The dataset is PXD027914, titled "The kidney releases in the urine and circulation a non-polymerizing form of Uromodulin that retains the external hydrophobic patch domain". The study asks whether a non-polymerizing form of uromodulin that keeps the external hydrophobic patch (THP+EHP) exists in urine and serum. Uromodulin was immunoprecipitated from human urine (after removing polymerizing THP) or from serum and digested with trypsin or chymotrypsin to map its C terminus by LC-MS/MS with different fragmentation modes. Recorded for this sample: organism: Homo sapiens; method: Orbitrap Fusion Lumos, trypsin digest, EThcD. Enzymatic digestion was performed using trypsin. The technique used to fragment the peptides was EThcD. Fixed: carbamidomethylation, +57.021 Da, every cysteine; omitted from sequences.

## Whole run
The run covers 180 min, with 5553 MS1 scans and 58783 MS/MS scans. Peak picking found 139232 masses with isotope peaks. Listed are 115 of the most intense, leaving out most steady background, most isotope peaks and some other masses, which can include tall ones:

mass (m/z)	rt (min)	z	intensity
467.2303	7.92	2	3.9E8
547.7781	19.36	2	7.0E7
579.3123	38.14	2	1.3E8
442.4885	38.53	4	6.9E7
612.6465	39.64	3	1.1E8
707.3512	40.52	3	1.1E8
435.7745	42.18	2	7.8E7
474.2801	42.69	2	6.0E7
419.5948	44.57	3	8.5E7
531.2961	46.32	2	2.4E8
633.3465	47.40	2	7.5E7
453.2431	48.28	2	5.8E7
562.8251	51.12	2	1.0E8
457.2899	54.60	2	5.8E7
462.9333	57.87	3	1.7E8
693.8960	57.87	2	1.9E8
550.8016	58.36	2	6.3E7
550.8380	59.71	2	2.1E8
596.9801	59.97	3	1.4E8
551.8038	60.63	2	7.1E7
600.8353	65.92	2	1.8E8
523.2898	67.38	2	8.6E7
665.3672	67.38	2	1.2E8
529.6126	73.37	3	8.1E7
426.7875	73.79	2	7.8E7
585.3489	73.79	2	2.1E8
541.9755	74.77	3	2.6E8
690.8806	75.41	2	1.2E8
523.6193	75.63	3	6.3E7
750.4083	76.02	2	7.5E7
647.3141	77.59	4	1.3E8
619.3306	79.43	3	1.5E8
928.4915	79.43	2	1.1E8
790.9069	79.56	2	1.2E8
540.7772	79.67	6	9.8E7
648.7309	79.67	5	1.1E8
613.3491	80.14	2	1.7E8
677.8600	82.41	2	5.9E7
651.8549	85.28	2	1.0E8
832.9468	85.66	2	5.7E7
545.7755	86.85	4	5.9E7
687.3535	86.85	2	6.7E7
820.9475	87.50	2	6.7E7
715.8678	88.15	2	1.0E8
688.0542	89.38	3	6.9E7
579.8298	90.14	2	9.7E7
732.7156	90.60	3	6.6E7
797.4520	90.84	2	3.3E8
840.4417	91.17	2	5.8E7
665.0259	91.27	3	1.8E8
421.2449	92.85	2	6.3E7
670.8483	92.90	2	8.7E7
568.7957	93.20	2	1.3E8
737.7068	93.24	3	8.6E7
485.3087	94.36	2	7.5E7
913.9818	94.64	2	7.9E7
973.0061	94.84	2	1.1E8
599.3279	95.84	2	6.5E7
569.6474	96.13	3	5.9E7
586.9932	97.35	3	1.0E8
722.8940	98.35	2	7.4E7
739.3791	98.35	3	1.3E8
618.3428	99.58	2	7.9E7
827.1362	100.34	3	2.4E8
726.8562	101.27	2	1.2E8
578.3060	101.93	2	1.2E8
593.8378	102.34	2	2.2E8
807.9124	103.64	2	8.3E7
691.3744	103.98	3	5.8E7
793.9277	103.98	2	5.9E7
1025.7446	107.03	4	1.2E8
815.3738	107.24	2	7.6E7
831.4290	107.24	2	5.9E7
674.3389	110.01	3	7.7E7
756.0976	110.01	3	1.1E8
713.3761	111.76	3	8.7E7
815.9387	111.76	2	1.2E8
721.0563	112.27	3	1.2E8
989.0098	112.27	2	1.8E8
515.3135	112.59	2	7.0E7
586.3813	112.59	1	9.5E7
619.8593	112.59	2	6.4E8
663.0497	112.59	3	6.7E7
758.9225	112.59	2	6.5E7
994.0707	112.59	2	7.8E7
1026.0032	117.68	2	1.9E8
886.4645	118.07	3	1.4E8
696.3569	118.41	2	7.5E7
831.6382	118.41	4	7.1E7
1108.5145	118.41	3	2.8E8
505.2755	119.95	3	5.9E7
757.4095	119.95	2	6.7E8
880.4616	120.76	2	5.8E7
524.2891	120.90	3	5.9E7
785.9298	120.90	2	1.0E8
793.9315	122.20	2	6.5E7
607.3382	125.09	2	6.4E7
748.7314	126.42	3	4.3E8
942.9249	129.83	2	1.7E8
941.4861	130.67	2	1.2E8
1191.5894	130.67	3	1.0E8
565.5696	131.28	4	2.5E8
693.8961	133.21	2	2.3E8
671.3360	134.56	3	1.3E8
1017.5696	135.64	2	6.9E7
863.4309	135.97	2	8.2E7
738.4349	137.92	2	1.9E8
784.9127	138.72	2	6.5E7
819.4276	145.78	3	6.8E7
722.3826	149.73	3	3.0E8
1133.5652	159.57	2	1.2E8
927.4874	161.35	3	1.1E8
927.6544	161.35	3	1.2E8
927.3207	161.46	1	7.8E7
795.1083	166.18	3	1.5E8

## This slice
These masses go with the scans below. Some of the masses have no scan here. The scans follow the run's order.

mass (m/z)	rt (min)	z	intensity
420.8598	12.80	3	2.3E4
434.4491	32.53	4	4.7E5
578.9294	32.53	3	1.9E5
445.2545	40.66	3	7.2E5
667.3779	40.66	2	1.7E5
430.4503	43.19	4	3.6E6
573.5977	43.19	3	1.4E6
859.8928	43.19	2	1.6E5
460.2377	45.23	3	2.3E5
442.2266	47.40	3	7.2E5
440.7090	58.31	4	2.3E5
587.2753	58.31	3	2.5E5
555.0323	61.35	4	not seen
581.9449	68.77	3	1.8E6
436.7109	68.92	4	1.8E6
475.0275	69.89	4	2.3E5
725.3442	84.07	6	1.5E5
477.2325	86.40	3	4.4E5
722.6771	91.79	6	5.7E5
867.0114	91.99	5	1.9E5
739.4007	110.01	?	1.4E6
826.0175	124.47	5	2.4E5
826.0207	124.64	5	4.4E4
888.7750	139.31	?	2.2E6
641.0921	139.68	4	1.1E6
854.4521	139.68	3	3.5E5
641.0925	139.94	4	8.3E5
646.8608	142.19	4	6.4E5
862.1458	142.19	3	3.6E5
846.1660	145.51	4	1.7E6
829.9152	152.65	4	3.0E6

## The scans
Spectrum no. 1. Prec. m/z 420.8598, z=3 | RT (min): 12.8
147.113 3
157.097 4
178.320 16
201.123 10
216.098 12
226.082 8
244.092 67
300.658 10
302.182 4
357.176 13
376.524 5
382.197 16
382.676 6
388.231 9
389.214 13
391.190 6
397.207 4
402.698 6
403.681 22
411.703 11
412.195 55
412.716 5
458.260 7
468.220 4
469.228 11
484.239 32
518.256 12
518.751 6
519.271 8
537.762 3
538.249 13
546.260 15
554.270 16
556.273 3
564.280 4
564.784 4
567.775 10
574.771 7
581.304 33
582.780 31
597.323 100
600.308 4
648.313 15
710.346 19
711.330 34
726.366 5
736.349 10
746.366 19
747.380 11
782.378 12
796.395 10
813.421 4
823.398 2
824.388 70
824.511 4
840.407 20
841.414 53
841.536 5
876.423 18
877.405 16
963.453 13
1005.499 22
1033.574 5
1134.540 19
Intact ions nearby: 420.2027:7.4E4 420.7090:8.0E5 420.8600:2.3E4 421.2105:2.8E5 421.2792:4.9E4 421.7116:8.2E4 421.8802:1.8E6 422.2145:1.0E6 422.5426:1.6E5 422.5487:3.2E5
Rank 1: unidentified
Part of the spectrum fits: NELSSYK/2 at m/z 420.71, with 147.113 y1, 244.092 b2, 357.176 b3, 397.207 y3, 484.239 y4, 597.323 y5, 726.366 y6

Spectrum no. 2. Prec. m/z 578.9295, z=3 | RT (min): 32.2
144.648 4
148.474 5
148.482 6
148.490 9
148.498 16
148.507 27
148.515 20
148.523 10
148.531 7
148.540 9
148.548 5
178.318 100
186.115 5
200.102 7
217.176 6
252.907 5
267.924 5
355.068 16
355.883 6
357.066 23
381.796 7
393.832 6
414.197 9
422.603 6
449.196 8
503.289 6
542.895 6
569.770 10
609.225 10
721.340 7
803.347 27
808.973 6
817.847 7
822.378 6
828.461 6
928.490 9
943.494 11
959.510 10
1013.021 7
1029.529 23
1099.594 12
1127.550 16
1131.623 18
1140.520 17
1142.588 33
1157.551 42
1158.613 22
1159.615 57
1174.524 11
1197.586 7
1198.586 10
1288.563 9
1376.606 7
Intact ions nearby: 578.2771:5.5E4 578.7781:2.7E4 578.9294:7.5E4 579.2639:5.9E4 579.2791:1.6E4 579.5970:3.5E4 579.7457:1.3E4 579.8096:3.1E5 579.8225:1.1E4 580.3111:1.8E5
Rank 1: FM[Oxidation]HCLPAFHNSETK [probable]
Assignments: 449.196 c3, 609.225 c4, 803.347 c13++, 1127.550 z10, 1174.524 c9, 1288.563 c10

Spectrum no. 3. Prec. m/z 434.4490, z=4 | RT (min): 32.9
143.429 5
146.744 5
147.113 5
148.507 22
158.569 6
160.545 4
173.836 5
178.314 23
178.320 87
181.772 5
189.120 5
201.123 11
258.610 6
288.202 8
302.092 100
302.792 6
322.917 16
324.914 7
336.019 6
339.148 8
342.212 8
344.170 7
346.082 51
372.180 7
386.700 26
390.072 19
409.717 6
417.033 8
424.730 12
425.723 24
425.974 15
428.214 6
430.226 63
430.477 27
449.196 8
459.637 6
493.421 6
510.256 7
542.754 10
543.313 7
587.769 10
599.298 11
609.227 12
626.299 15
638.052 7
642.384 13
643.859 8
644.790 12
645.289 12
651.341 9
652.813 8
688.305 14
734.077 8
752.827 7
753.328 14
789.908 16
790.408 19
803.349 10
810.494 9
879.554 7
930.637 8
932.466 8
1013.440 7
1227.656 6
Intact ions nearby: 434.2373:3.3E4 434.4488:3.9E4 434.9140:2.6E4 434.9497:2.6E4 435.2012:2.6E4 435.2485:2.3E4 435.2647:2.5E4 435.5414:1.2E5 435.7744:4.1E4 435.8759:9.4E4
The same neutral mass as scan 2, in a different charge state. The peaks in common include scan 2's c3, c4 and c13++.
Rank 1: FM[Oxidation]HCLPAFHNSETK [probable]
Assignments: 147.113 y1, 344.170 y9+++, 449.196 c3, 587.769 c9++, 609.227 c4, 644.790 c10++, 645.289 c10++ M+1, 688.305 c11++, 752.827 c12++, 803.349 c13++

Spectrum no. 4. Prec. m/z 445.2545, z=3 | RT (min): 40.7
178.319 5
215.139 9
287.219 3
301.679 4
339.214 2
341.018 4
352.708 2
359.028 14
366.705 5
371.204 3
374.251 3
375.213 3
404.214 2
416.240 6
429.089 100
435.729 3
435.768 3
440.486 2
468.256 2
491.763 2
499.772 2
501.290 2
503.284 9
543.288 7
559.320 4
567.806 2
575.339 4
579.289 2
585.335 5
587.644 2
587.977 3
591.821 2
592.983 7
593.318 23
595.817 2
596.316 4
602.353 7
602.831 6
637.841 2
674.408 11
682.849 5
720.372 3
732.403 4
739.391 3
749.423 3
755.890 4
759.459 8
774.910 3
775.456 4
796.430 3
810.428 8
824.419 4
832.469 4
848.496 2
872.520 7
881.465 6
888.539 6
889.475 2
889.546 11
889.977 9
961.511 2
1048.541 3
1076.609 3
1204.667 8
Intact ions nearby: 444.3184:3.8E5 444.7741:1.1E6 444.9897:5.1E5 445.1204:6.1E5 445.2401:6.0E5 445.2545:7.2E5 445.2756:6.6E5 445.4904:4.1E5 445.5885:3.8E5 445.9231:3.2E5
Rank 1: LRSEVFVVEQK [secure]
Assignments: 287.219 c2, 301.679 y5++, 339.214 b3-H2O, 366.705 b6++, 374.251 c3, 375.213 y6++, 404.214 y3, 416.240 b7++, 468.256 b4-H2O, 503.284 y4, 585.335 b5, 602.353 y5, 602.831 c10++, 732.403 b6, 749.423 y6, 832.469 z7, 961.511 z8, 1048.541 z9, 1076.609 c9, 1204.667 c10

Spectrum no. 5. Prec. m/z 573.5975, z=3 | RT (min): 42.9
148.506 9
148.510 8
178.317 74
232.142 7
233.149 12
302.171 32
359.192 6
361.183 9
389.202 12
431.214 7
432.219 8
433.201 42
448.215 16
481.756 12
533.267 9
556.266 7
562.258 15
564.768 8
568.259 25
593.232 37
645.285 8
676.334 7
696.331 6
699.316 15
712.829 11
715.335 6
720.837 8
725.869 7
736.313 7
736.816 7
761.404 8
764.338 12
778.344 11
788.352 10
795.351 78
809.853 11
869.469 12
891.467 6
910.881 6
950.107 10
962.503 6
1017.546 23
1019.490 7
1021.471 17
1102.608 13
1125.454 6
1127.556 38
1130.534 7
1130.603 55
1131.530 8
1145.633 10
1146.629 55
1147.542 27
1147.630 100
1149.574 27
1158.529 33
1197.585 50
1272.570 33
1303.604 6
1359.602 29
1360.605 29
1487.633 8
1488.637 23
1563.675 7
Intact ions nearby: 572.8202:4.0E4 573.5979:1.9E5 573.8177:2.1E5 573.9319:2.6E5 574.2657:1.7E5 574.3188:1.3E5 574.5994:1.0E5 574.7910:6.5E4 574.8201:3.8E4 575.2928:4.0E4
Relative to scan 2, this peptide measures about 16.00 Da lighter. The peaks in common include that scan's z10. Moved by the same mass, divided by the ion's charge: scan 2's c3 to 433.201, c4 to 593.232, c9 to 1158.529, c10 to 1272.570, c13++ to 795.351.
Rank 1: FMHCLPAFHNSETK [secure]
Assignments: 232.142 z2, 233.149 z2+H, 359.192 y3-H2O, 361.183 z3, 433.201 c3, 448.215 z4, 562.258 z5, 593.232 c4, 699.316 z6, 712.829 z12++, 715.335 y6, 720.837 y12++, 736.313 b12++, 736.816 b12++ M+1, 778.344 z13++, 795.351 c13++, 1021.471 c8, 1127.556 z10, 1158.529 c9, 1272.570 c10, 1303.604 y11, 1359.602 c11, 1360.605 c11 M+1, 1487.633 c12-H, 1488.637 c12

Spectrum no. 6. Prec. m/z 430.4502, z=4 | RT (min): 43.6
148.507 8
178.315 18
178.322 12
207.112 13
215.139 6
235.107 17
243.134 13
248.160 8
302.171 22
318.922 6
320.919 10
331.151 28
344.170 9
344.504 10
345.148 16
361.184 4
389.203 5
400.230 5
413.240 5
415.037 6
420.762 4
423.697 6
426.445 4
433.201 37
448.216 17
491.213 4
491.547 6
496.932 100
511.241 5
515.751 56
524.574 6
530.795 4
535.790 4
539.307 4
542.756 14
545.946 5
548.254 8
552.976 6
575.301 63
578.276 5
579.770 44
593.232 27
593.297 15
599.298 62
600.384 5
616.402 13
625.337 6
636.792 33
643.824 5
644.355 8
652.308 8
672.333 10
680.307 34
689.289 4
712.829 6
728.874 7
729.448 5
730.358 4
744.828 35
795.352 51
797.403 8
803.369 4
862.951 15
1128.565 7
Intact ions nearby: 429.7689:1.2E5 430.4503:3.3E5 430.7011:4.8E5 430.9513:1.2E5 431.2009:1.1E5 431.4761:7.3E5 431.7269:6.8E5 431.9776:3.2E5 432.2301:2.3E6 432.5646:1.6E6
Same neutral mass as scan 5, at another charge. The peaks in common include scan 5's c3, c4, c13++, z3, z4 and z12++.
Rank 1: FMHCLPAFHNSETK [secure]
Assignments: 248.160 y2, 344.170 y9+++, 344.504 y9+++ M+1, 345.148 b5++, 361.184 z3, 423.697 z7++, 433.201 c3, 448.216 z4, 491.213 b12+++, 491.547 b12+++ M+1, 511.241 c8++, 515.751 y9++, 524.574 y13+++, 578.276 y5, 579.770 c9++, 593.232 c4, 636.792 c10++, 652.308 y11++, 680.307 c11++, 689.289 b5, 712.829 z12++, 744.828 c12++, 795.352 c13++, 803.369 c6, 1128.565 z10+H

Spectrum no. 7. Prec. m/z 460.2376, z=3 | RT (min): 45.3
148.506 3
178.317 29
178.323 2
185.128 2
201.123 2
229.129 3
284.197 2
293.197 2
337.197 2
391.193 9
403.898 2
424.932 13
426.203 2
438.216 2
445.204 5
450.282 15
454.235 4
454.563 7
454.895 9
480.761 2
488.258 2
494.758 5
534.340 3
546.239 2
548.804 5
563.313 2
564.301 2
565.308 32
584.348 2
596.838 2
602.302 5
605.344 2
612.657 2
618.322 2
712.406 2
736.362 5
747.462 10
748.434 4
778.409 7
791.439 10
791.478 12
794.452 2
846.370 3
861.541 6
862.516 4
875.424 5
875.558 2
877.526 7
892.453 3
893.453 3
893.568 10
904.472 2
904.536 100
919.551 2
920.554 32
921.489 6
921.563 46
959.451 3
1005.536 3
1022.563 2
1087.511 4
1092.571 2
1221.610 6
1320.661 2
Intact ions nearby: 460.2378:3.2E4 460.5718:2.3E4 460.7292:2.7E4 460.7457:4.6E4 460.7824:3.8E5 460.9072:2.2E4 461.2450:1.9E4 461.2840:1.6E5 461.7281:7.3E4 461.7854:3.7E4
Rank 1: KFQLEDNLSER [secure]
Assignments: 293.197 c2, 391.193 y3, 438.216 b7++, 454.235 precursor-H2O+++, 454.563 precursor-NH3+++, 454.895 precursor-NH3+++ M+1, 488.258 z4, 494.758 b8++, 534.340 c4, 602.302 z5, 618.322 y5, 778.409 c6, 846.370 z7, 875.424 b7, 892.453 c7, 893.453 c7 M+1, 959.451 z8, 1005.536 c8, 1087.511 z9, 1092.571 c9, 1221.610 c10

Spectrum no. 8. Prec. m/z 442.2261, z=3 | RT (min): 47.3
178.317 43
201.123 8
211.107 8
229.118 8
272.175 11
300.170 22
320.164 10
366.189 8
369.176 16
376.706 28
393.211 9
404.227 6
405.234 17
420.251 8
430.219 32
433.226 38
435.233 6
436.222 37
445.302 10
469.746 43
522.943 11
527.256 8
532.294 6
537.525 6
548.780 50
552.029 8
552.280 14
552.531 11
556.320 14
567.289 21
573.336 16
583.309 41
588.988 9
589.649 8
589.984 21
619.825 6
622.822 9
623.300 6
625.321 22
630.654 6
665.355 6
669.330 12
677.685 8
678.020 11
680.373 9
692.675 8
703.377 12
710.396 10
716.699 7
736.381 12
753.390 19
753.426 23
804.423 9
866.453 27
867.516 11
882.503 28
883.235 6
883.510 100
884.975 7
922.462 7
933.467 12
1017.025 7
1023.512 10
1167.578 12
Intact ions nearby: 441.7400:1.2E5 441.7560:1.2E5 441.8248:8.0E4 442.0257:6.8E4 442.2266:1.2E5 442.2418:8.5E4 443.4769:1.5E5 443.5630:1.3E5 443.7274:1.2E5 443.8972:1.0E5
Rank 1: EVGTWLTEHPR [secure]
Assignments: 201.123 a2, 211.107 b2-H2O, 229.118 b2, 272.175 y2, 320.164 y5++, 366.189 y9+++, 369.176 b4-H2O, 376.706 y6++, 393.211 z3, 436.222 precursor-H2O+++, 469.746 y7++, 527.256 b9++, 548.780 y9++, 623.300 z5, 703.377 c6, 736.381 z6, 804.423 c7, 922.462 z7, 933.467 c8, 1023.512 z8, 1167.578 c10

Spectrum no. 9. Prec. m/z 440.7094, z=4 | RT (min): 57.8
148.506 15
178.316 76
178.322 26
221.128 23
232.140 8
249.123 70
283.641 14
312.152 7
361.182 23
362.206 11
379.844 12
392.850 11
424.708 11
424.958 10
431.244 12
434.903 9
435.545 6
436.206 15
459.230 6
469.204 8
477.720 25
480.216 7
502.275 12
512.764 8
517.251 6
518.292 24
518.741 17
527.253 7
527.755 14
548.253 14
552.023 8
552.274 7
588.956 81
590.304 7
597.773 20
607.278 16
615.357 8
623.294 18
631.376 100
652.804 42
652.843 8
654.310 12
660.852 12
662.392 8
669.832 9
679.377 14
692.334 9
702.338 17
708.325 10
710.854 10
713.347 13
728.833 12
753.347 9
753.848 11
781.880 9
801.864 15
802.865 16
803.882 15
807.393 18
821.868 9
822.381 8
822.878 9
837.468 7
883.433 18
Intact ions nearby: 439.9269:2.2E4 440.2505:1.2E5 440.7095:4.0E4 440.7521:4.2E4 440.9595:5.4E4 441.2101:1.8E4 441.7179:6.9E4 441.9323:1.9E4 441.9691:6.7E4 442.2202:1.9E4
Rank 1: THNFHWNVTGPM[Oxidation]FR [secure]
Assignments: 283.641 y4++, 312.152 y5++, 379.844 b9+++, 424.708 precursor-CH4SO++++, 424.958 precursor-CH4SO++++ M+1, 436.206 precursor-H2O++++, 469.204 b7++, 477.720 c7++, 480.216 b12+++, 502.275 y4-CH4SO, 517.251 c4, 518.741 b8++, 527.253 c8++, 548.253 z13+++, 597.773 b10++, 607.278 z5, 623.294 y5, 654.310 c5, 708.325 z6, 753.347 z12++, 753.848 z12++ M+1, 801.864 c13++, 807.393 z7, 821.868 z13++

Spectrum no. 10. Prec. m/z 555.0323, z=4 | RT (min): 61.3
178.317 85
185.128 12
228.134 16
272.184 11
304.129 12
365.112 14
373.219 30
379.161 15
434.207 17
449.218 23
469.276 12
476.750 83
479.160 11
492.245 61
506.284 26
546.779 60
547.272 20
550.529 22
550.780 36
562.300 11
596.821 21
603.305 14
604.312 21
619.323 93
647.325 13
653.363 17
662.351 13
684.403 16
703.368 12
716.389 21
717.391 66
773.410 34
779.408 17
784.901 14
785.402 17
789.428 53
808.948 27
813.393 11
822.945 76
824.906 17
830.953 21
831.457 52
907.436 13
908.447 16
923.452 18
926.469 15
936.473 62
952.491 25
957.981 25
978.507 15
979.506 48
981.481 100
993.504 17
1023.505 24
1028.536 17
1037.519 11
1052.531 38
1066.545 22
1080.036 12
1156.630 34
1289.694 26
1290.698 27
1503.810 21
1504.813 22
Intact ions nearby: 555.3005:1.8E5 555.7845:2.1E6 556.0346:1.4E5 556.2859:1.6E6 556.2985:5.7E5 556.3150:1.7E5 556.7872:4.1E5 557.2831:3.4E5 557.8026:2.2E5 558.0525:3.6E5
Rank 1: QSAAFAGYLQQHTDLKPGER [probable]
Assignments: 550.529 precursor-H2O++++, 550.780 precursor-NH3++++, 684.403 z6+H, 703.368 z12++, 784.901 z13++, 785.402 z13++ M+1, 813.393 c8, 824.906 c15++, 926.469 c9, 957.981 z17++, 993.504 z18++, 1037.519 b10, 1052.531 y9
Likely co-fragmented peptide: ASYGIGLNMGK/2 at m/z 555.78, with 379.161 b4, 449.218 y4, 492.245 b5, 562.300 y5, 619.323 y6, 662.351 b7, 789.428 y8, 907.436 b9, 952.491 y9

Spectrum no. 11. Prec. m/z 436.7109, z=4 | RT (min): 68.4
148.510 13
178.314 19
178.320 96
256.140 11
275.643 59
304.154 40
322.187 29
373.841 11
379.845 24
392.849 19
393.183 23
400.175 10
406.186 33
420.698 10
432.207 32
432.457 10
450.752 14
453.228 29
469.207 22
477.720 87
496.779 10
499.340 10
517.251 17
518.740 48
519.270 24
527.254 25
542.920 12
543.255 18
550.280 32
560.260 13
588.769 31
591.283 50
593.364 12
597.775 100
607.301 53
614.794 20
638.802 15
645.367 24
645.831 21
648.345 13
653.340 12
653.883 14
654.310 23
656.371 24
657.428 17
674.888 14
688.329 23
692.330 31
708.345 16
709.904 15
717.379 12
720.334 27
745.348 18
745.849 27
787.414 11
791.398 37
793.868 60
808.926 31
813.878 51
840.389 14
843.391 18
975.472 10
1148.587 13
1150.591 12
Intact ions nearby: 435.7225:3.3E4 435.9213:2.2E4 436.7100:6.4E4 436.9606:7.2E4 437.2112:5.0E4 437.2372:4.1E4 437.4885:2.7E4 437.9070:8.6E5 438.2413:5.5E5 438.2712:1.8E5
Relative to scan 9, this peptide measures about 15.99 Da lighter. Recurring here: scan 9's b7++, b8++, b9+++, b10++, c4, c5, c7++ and c8++. Shifted by that mass, divided by the ion's charge: scan 9's c13++ to 793.868, y4++ to 275.643, y5 to 607.301, y5++ to 304.154, z5 to 591.283.
Rank 1: THNFHWNVTGPMFR [secure]
Assignments: 256.140 c2, 275.643 y4++, 304.154 y5++, 322.187 y2, 379.845 b9+++, 420.698 c6++, 432.207 precursor-H2O++++, 432.457 precursor-NH3++++, 453.228 y3, 469.207 b7++, 477.720 c7++, 517.251 c4, 518.740 b8++, 527.254 c8++, 542.920 z13+++, 543.255 z13+++ M+1, 550.280 y4, 560.260 b9-H2O++, 588.769 b10-H2O++, 591.283 z5, 597.775 b10++, 607.301 y5, 614.794 z10++, 654.310 c5, 688.329 z11++, 692.330 z6, 708.345 y6, 720.334 c12++, 745.348 z12++, 745.849 z12++ M+1, 791.398 z7, 793.868 c13++, 813.878 z13++, 840.389 c6

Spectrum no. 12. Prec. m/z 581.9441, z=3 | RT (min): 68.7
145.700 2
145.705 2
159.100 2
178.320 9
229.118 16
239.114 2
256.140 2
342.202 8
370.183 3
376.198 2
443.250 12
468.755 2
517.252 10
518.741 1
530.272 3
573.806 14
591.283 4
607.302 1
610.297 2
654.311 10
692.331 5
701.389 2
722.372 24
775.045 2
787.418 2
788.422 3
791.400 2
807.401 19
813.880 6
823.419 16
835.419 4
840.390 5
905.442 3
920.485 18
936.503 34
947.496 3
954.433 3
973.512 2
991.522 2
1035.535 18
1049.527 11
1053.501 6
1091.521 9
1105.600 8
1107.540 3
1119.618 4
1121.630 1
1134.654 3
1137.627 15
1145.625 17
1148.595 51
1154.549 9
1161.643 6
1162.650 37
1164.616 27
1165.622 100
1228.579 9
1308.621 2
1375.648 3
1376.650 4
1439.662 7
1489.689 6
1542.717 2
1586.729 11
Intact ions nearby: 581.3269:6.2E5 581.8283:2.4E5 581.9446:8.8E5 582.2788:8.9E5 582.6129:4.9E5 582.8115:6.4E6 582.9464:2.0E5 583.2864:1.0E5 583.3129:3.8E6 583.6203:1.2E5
The same neutral mass as scan 11, in a different charge state and at about the same time. The peaks in common include scan 11's c4, c5, c6, y5, z5, z6, z7 and z13++.
Rank 1: THNFHWNVTGPMFR [secure]
Assignments: 159.100 z1, 239.114 b2, 256.140 c2, 370.183 c3, 517.252 c4, 518.741 b8++, 591.283 z5, 607.302 y5, 654.311 c5, 692.331 z6, 791.400 z7, 813.880 z13++, 840.390 c6, 905.442 z8, 954.433 c7, 1053.501 c8, 1091.521 z9, 1107.540 y9, 1154.549 c9, 1228.579 z10, 1308.621 c11, 1375.648 z11, 1376.650 z11+H, 1439.662 c12, 1489.689 z12, 1586.729 c13
Likely co-fragmented peptide: VELTPYDLSK/2 at m/z 582.81, with 229.118 b2, 342.202 b3, 443.250 b4, 722.372 y6, 823.419 y7, 936.503 y8

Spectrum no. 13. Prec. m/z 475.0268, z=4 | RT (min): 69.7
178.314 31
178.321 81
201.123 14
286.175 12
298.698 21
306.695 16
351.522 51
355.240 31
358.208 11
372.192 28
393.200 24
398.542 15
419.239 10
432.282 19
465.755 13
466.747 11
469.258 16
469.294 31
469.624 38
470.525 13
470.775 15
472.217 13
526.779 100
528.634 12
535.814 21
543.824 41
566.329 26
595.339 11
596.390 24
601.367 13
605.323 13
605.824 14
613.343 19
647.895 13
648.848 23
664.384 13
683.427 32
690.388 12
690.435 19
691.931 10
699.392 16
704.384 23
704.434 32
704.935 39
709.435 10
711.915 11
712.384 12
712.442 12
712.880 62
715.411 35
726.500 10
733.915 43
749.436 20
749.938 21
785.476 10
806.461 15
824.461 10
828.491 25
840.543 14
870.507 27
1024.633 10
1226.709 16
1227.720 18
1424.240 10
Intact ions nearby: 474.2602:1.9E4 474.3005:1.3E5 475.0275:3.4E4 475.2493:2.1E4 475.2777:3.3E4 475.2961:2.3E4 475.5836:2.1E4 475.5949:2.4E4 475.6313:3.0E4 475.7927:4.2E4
Rank 1: LSITVPAERIETAVNKR [secure]
Assignments: 201.123 b2, 286.175 z5++, 432.282 c4, 470.525 precursor-H2O++++, 470.775 precursor-NH3++++, 528.634 y14+++, 535.814 z9++, 543.824 y9++, 566.329 y15+++, 595.339 y16+++, 664.384 c12++, 733.915 z13++, 749.436 c14++, 749.938 c14++ M+1, 806.461 c15++, 828.491 c8, 870.507 c16++, 1226.709 c11, 1227.720 c11 M+1

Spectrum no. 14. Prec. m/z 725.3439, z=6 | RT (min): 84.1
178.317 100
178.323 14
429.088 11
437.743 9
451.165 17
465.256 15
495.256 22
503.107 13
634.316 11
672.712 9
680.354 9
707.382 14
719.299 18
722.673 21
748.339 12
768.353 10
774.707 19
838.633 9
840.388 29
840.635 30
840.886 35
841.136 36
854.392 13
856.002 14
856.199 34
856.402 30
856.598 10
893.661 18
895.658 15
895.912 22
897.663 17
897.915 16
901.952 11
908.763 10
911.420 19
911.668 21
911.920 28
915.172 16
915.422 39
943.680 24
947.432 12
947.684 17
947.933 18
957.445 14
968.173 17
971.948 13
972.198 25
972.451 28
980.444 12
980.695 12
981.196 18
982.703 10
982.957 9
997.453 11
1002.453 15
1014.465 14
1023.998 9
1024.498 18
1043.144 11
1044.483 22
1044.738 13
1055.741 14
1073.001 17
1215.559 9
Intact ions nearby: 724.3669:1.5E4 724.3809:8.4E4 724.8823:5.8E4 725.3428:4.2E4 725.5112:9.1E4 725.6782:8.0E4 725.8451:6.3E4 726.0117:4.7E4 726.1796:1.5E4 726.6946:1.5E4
Rank 1: RYQLEAIDPQAGEPFNAEHHQAMAM[Oxidation]QESHDLEPNSVIK [outside chance] / RYQLEAIDPQAGEPFNAEHHQAM[Oxidation]AMQESHDLEPNSVIK [outside chance]
These differ only in where the modification sits.
Assignments, taking the likeliest candidate: 437.743 b7++, 465.256 c3, 495.256 b8++, 680.354 c12++, 707.382 c5, 1002.453 y26+++, 1014.465 z18++, 1023.998 c18++, 1024.498 c18++ M+1

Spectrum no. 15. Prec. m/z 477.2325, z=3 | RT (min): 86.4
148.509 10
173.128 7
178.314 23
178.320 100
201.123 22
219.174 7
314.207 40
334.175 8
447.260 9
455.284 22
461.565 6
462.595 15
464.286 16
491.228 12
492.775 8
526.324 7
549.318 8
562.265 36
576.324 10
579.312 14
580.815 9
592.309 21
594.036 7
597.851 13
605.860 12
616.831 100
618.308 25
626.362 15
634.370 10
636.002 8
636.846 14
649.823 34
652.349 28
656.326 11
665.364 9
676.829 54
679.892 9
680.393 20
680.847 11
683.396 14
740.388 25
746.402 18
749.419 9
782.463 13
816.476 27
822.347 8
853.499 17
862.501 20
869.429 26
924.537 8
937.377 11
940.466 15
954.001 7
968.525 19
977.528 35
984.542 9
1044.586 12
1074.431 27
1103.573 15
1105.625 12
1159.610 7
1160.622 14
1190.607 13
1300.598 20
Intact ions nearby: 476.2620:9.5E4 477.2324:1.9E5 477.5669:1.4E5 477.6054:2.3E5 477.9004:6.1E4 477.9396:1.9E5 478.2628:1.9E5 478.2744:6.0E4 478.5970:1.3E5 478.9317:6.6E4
Rank 1: MDLNAEMDHLIK [secure]
Assignments: 491.228 c4, 562.265 c5, 592.309 y10++, 649.823 y11++, 740.388 z6, 822.347 c7, 869.429 z7, 937.377 c8, 940.466 z8, 1074.431 c9, 1300.598 c11

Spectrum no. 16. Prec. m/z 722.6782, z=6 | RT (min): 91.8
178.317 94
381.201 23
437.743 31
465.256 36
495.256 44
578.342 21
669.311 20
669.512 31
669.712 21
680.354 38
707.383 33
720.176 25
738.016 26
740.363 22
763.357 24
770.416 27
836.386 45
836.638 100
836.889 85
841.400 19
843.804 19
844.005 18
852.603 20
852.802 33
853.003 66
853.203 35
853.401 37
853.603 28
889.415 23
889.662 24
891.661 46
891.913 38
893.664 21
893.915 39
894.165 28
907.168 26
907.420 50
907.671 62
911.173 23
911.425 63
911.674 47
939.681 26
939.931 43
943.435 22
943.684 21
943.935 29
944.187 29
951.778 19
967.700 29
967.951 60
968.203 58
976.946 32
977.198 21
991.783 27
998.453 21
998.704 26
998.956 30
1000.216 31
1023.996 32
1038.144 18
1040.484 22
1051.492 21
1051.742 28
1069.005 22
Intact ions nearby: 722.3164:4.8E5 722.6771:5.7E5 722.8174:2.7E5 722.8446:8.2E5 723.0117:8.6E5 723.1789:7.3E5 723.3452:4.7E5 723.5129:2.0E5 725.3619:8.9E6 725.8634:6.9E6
Rank 1: RYQLEAIDPQAGEPFNAEHHQAMAMQESHDLEPNSVIK [probable]
Assignments: 381.201 b6++, 437.743 b7++, 465.256 c3, 495.256 b8++, 578.342 c4, 680.354 c12++, 707.383 c5, 740.363 z13++, 770.416 z7, 841.400 z15++, 951.778 c25+++, 991.783 z26+++, 1023.996 c18++

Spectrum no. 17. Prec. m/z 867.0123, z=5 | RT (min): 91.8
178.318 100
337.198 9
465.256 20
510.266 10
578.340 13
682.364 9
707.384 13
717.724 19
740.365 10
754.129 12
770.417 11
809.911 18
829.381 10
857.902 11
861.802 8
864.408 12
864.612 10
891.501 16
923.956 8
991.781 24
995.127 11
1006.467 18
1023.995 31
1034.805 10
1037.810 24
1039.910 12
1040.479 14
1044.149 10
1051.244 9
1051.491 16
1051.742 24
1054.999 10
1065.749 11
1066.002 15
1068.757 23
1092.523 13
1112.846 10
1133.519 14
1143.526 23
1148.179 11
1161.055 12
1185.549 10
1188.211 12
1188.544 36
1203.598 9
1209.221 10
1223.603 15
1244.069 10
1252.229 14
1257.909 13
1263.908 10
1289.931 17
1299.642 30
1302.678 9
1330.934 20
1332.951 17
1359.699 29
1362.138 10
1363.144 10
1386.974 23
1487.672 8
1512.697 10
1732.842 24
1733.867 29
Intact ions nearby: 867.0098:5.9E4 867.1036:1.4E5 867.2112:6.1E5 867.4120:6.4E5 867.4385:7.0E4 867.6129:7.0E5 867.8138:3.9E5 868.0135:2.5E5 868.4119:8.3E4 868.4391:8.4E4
Same neutral mass as scan 16, at another charge and at about the same time. Recurring here: scan 16's c3, c4, c5, c18++, z7, z13++ and z26+++.
Rank 1: RYQLEAIDPQAGEPFNAEHHQAMAMQESHDLEPNSVIK [probable]
Assignments: 337.198 c2, 465.256 c3, 578.340 c4, 707.384 c5, 740.365 z13++, 770.417 z7, 829.381 z22+++, 891.501 c7, 923.956 c16++, 991.781 z26+++, 1006.467 z18++, 1023.995 c18++, 1092.523 c19++, 1143.526 z20++, 1161.055 c20++, 1185.549 z32+++, 1188.211 c31+++, 1188.544 c31+++ M+1, 1209.221 z33+++, 1252.229 z34+++, 1257.909 b33+++, 1289.931 z35+++, 1302.678 c11, 1359.699 c12, 1386.974 z37+++

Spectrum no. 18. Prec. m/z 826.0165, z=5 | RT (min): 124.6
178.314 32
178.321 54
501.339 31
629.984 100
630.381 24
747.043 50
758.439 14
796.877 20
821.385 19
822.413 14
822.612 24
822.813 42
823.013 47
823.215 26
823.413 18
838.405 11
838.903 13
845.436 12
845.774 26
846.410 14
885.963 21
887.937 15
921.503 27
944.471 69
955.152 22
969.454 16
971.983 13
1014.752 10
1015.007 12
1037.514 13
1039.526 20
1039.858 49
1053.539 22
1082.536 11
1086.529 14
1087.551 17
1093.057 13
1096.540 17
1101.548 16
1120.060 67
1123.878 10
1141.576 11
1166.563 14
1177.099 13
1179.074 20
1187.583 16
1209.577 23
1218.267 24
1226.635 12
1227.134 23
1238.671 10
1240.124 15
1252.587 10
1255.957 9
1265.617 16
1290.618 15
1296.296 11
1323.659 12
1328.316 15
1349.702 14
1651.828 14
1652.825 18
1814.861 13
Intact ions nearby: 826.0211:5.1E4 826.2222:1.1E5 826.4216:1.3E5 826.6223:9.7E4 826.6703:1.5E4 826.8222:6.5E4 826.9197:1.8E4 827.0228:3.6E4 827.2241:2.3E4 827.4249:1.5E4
Rank 1: KLLEEQYCPSLVVGHSVNGGAPVVFEPHPTYDNLFGR [probable]
Assignments: 501.339 c4, 629.984 y16+++, 630.381 c5, 747.043 b21+++, 758.439 c6, 796.877 y13++, 822.413 precursor-H2O^5, 822.612 precursor-NH3^5, 822.813 precursor-NH3^5 M+1, 823.013 precursor-NH3^5 M+2, 823.215 precursor-NH3^5 M+3, 838.405 z14++, 838.903 z14++ M+1, 845.436 b24+++, 845.774 b24+++ M+1, 846.410 y14++, 885.963 c15++, 887.937 z15++, 921.503 c7, 944.471 y16++, 969.454 z8, 971.983 z17++, 1053.539 c29+++, 1093.057 c20++, 1120.060 b21++, 1123.878 z31+++, 1141.576 c31+++, 1166.563 z32+++, 1177.099 c22++, 1179.074 z22++, 1209.577 z33+++, 1226.635 c23++, 1227.134 c23++ M+1, 1252.587 z34+++, 1265.617 c10, 1323.659 c36+++, 1349.702 c25++

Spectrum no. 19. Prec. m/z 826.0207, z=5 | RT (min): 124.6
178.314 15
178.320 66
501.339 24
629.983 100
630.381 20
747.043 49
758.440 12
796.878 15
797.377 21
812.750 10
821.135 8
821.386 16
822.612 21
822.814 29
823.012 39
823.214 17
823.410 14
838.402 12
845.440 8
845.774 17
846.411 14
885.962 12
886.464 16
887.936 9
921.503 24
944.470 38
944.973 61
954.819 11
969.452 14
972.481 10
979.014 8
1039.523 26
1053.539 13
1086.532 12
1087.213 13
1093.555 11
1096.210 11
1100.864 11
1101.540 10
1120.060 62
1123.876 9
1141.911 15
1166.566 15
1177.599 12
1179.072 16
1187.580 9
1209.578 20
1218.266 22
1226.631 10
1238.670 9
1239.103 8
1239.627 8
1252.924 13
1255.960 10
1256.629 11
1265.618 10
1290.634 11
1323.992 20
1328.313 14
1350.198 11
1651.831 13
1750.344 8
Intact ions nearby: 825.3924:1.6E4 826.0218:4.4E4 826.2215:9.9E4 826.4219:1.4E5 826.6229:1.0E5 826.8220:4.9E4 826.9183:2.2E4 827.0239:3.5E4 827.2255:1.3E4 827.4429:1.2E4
Same precursor as scan 18 and at about the same time. The peaks in common include scan 18's y16+++, z8, z14++, z15++, z22++, z31+++, z32+++ and z33+++.
Rank 1: KLLEEQYCPSLVVGHSVNGGAPVVFEPHPTYDNLFGR [probable]
Assignments: 501.339 c4, 629.983 y16+++, 630.381 c5, 747.043 b21+++, 758.440 c6, 796.878 y13++, 797.377 y13++ M+1, 822.612 precursor-NH3^5, 822.814 precursor-NH3^5 M+1, 823.012 precursor-NH3^5 M+2, 823.214 precursor-NH3^5 M+3, 838.402 z14++, 845.440 b24+++, 845.774 b24+++ M+1, 846.411 y14++, 885.962 c15++, 886.464 b7-H2O, 887.936 z15++, 921.503 c7, 944.470 y16++, 944.973 y16++ M+1, 954.819 z27+++, 969.452 z8, 979.014 c17++, 1053.539 c29+++, 1087.213 c30+++, 1120.060 b21++, 1123.876 z31+++, 1166.566 z32+++, 1179.072 z22++, 1209.578 z33+++, 1226.631 c23++, 1265.618 c10

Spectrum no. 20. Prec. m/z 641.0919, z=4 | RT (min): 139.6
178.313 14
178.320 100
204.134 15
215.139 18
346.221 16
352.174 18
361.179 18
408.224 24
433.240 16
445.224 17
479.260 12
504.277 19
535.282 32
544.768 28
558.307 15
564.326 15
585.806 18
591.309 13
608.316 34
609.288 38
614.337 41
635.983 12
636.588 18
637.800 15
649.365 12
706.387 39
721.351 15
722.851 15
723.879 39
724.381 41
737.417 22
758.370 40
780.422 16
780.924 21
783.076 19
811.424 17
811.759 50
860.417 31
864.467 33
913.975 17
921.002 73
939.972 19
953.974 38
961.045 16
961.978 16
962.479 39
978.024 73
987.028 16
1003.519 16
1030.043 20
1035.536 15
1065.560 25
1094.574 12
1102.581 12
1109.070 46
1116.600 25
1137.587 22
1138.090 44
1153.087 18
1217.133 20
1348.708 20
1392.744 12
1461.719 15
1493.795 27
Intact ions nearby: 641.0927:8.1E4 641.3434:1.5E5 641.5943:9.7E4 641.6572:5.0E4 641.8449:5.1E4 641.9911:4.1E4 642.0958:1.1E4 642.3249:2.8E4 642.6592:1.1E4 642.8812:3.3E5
Rank 1: LTGSGASFPAPIYLTWFKDFSKK [secure]
Assignments: 215.139 b2, 346.221 z3, 433.240 c5, 504.277 c6, 535.282 z8++, 558.307 y13+++, 585.806 z9++, 591.309 c7, 608.316 z5, 614.337 y15+++, 636.588 precursor-H2O++++, 721.351 b8, 723.879 z11++, 724.381 z11++ M+1, 737.417 z6+H, 780.422 z12++, 780.924 z12++ M+1, 783.076 y21+++, 811.424 c22+++, 864.467 z14++, 921.002 y15++, 978.024 c18++, 1003.519 c11, 1030.043 z17++, 1035.536 c19++, 1065.560 z18++, 1109.070 c20++, 1116.600 c12, 1137.587 z20++, 1138.090 z20++ M+1, 1392.744 c14, 1493.795 c15

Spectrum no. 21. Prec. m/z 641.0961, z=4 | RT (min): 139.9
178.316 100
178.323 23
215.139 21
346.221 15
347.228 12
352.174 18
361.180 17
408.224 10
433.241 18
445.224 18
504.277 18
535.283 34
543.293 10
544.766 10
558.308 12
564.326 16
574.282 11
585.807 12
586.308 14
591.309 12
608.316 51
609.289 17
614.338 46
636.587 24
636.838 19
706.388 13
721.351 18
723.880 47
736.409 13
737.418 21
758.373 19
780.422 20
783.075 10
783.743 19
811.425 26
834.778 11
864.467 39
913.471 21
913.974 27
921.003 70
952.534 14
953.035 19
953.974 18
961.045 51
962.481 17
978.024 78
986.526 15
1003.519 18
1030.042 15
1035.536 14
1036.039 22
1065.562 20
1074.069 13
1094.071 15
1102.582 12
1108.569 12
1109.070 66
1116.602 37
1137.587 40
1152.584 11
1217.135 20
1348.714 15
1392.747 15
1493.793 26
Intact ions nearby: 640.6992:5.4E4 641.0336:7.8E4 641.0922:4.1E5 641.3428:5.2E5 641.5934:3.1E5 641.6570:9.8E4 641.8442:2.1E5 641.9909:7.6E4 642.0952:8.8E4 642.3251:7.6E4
Same precursor as scan 20 and at about the same time. The peaks in common include scan 20's z8++, z9++, z11++, z12++, z14++, z17++, z18++ and z20++.
Rank 1: LTGSGASFPAPIYLTWFKDFSKK [probable]
Assignments: 215.139 b2, 346.221 z3, 347.228 z3+H, 433.241 c5, 504.277 c6, 535.283 z8++, 543.293 y8++, 558.308 y13+++, 574.282 b7, 585.807 z9++, 586.308 z9++ M+1, 591.309 c7, 608.316 z5, 614.338 y15+++, 636.587 precursor-H2O++++, 636.838 precursor-NH3++++, 721.351 b8, 723.880 z11++, 736.409 z6, 737.418 z6+H, 780.422 z12++, 783.075 y21+++, 811.425 c22+++, 864.467 z14++, 921.003 y15++, 978.024 c18++, 986.526 z16++, 1003.519 c11, 1030.042 z17++, 1035.536 c19++, 1036.039 c19++ M+1, 1065.562 z18++, 1094.071 z19++, 1109.070 c20++, 1116.602 c12, 1137.587 z20++, 1152.584 c21++, 1392.747 c14, 1493.793 c15

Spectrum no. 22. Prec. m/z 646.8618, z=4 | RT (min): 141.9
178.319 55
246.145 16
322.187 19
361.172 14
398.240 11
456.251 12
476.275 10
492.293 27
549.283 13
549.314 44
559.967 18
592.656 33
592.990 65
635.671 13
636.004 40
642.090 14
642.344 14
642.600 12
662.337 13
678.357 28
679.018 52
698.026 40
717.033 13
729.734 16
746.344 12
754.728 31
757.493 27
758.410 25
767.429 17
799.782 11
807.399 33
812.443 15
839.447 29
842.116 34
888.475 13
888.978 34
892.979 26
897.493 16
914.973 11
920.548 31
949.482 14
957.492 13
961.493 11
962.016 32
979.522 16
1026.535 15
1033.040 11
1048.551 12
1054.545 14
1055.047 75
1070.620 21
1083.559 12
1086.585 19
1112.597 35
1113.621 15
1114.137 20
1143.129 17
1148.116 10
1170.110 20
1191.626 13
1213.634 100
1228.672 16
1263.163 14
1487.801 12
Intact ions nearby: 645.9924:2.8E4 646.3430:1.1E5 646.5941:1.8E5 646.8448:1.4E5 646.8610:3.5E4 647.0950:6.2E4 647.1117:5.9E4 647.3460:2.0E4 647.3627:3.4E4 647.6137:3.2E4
Rank 1: NGLITLKDPTNILSTIKDITGNDK [probable]
Assignments: 361.172 z3+H, 398.240 b4, 642.600 precursor-NH3++++, 729.734 y20+++, 746.344 z7, 757.493 c7, 758.410 z14++, 767.429 y21+++, 799.782 z22+++, 914.973 z17++, 920.548 c17++, 1070.620 c10, 1086.585 y10-H2O, 1191.626 y11
Likely co-fragmented peptide: LDDKVVHSADLIALDAVEEGGIFR/4 at m/z 646.34, with 322.187 y2, 492.293 y4, 549.314 y5, 678.357 y6, 807.399 y7

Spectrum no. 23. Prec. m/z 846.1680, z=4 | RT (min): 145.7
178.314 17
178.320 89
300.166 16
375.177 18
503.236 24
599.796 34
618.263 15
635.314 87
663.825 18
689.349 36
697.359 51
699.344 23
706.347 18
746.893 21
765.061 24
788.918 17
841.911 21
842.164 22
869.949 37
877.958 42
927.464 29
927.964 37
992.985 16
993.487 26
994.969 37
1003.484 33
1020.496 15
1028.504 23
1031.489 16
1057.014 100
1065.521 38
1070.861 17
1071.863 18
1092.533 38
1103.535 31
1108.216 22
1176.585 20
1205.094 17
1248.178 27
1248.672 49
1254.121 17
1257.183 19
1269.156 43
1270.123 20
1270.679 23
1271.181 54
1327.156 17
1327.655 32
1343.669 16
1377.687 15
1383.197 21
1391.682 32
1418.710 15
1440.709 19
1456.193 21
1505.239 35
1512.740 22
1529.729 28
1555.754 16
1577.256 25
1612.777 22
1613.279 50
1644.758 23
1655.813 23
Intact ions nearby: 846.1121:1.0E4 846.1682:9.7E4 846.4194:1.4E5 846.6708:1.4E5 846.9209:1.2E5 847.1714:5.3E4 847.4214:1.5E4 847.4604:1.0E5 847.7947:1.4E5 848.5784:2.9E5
Rank 1: GNWQDKVEGLAAGADDYVVKPFQFEELEAR [secure]
Assignments: 375.177 c3, 503.236 c4, 599.796 b11++, 618.263 c5, 635.314 b12++, 663.825 b13++, 689.349 z11++, 697.359 y11++, 699.344 b14++, 706.347 b20+++, 746.893 y12++, 841.911 precursor-NH3++++, 842.164 precursor-NH3++++ M+1, 869.949 z14++, 877.958 y14++, 927.464 z15++, 927.964 z15++ M+1, 992.985 y16++, 993.487 y16++ M+1, 994.969 b19++, 1003.484 c19++, 1020.496 z17++, 1028.504 y17++, 1031.489 c9, 1057.014 y18++, 1065.521 z28+++, 1070.861 y28+++, 1092.533 y19++, 1103.535 z29+++, 1176.585 z21++, 1205.094 z22++, 1327.156 y24++, 1327.655 y24++ M+1, 1343.669 c13, 1377.687 z11, 1383.197 z25++, 1391.682 c25++, 1440.709 z26++, 1456.193 c26++, 1512.740 y27++, 1529.729 c15, 1577.256 c28++, 1612.777 c29++, 1613.279 c29++ M+1, 1644.758 c16

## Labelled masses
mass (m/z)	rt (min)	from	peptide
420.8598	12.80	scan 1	unassigned
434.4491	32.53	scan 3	FM[Oxidation]HCLPAFHNSETK
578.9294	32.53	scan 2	FM[Oxidation]HCLPAFHNSETK
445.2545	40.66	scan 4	LRSEVFVVEQK
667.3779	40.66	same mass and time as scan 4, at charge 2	LRSEVFVVEQK
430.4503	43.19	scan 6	FMHCLPAFHNSETK
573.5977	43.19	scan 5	FMHCLPAFHNSETK
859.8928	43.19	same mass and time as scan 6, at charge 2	FMHCLPAFHNSETK
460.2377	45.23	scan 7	KFQLEDNLSER
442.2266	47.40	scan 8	EVGTWLTEHPR
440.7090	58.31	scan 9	THNFHWNVTGPM[Oxidation]FR
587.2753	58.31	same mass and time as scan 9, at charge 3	THNFHWNVTGPM[Oxidation]FR
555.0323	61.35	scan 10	QSAAFAGYLQQHTDLKPGER
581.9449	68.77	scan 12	THNFHWNVTGPMFR
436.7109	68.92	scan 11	THNFHWNVTGPMFR
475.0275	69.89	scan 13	LSITVPAERIETAVNKR
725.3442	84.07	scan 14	RYQLEAIDPQAGEPFNAEHHQAMAM[Oxidation]QESHDLEPNSVIK (only a guess)
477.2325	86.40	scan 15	MDLNAEMDHLIK
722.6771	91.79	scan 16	RYQLEAIDPQAGEPFNAEHHQAMAMQESHDLEPNSVIK
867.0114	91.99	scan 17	RYQLEAIDPQAGEPFNAEHHQAMAMQESHDLEPNSVIK
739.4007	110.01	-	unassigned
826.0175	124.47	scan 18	KLLEEQYCPSLVVGHSVNGGAPVVFEPHPTYDNLFGR
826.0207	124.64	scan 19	KLLEEQYCPSLVVGHSVNGGAPVVFEPHPTYDNLFGR
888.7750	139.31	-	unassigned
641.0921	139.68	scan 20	LTGSGASFPAPIYLTWFKDFSKK
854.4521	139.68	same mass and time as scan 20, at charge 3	LTGSGASFPAPIYLTWFKDFSKK
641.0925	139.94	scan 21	LTGSGASFPAPIYLTWFKDFSKK
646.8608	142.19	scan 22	NGLITLKDPTNILSTIKDITGNDK
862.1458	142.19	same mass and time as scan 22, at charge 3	NGLITLKDPTNILSTIKDITGNDK
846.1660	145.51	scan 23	GNWQDKVEGLAAGADDYVVKPFQFEELEAR
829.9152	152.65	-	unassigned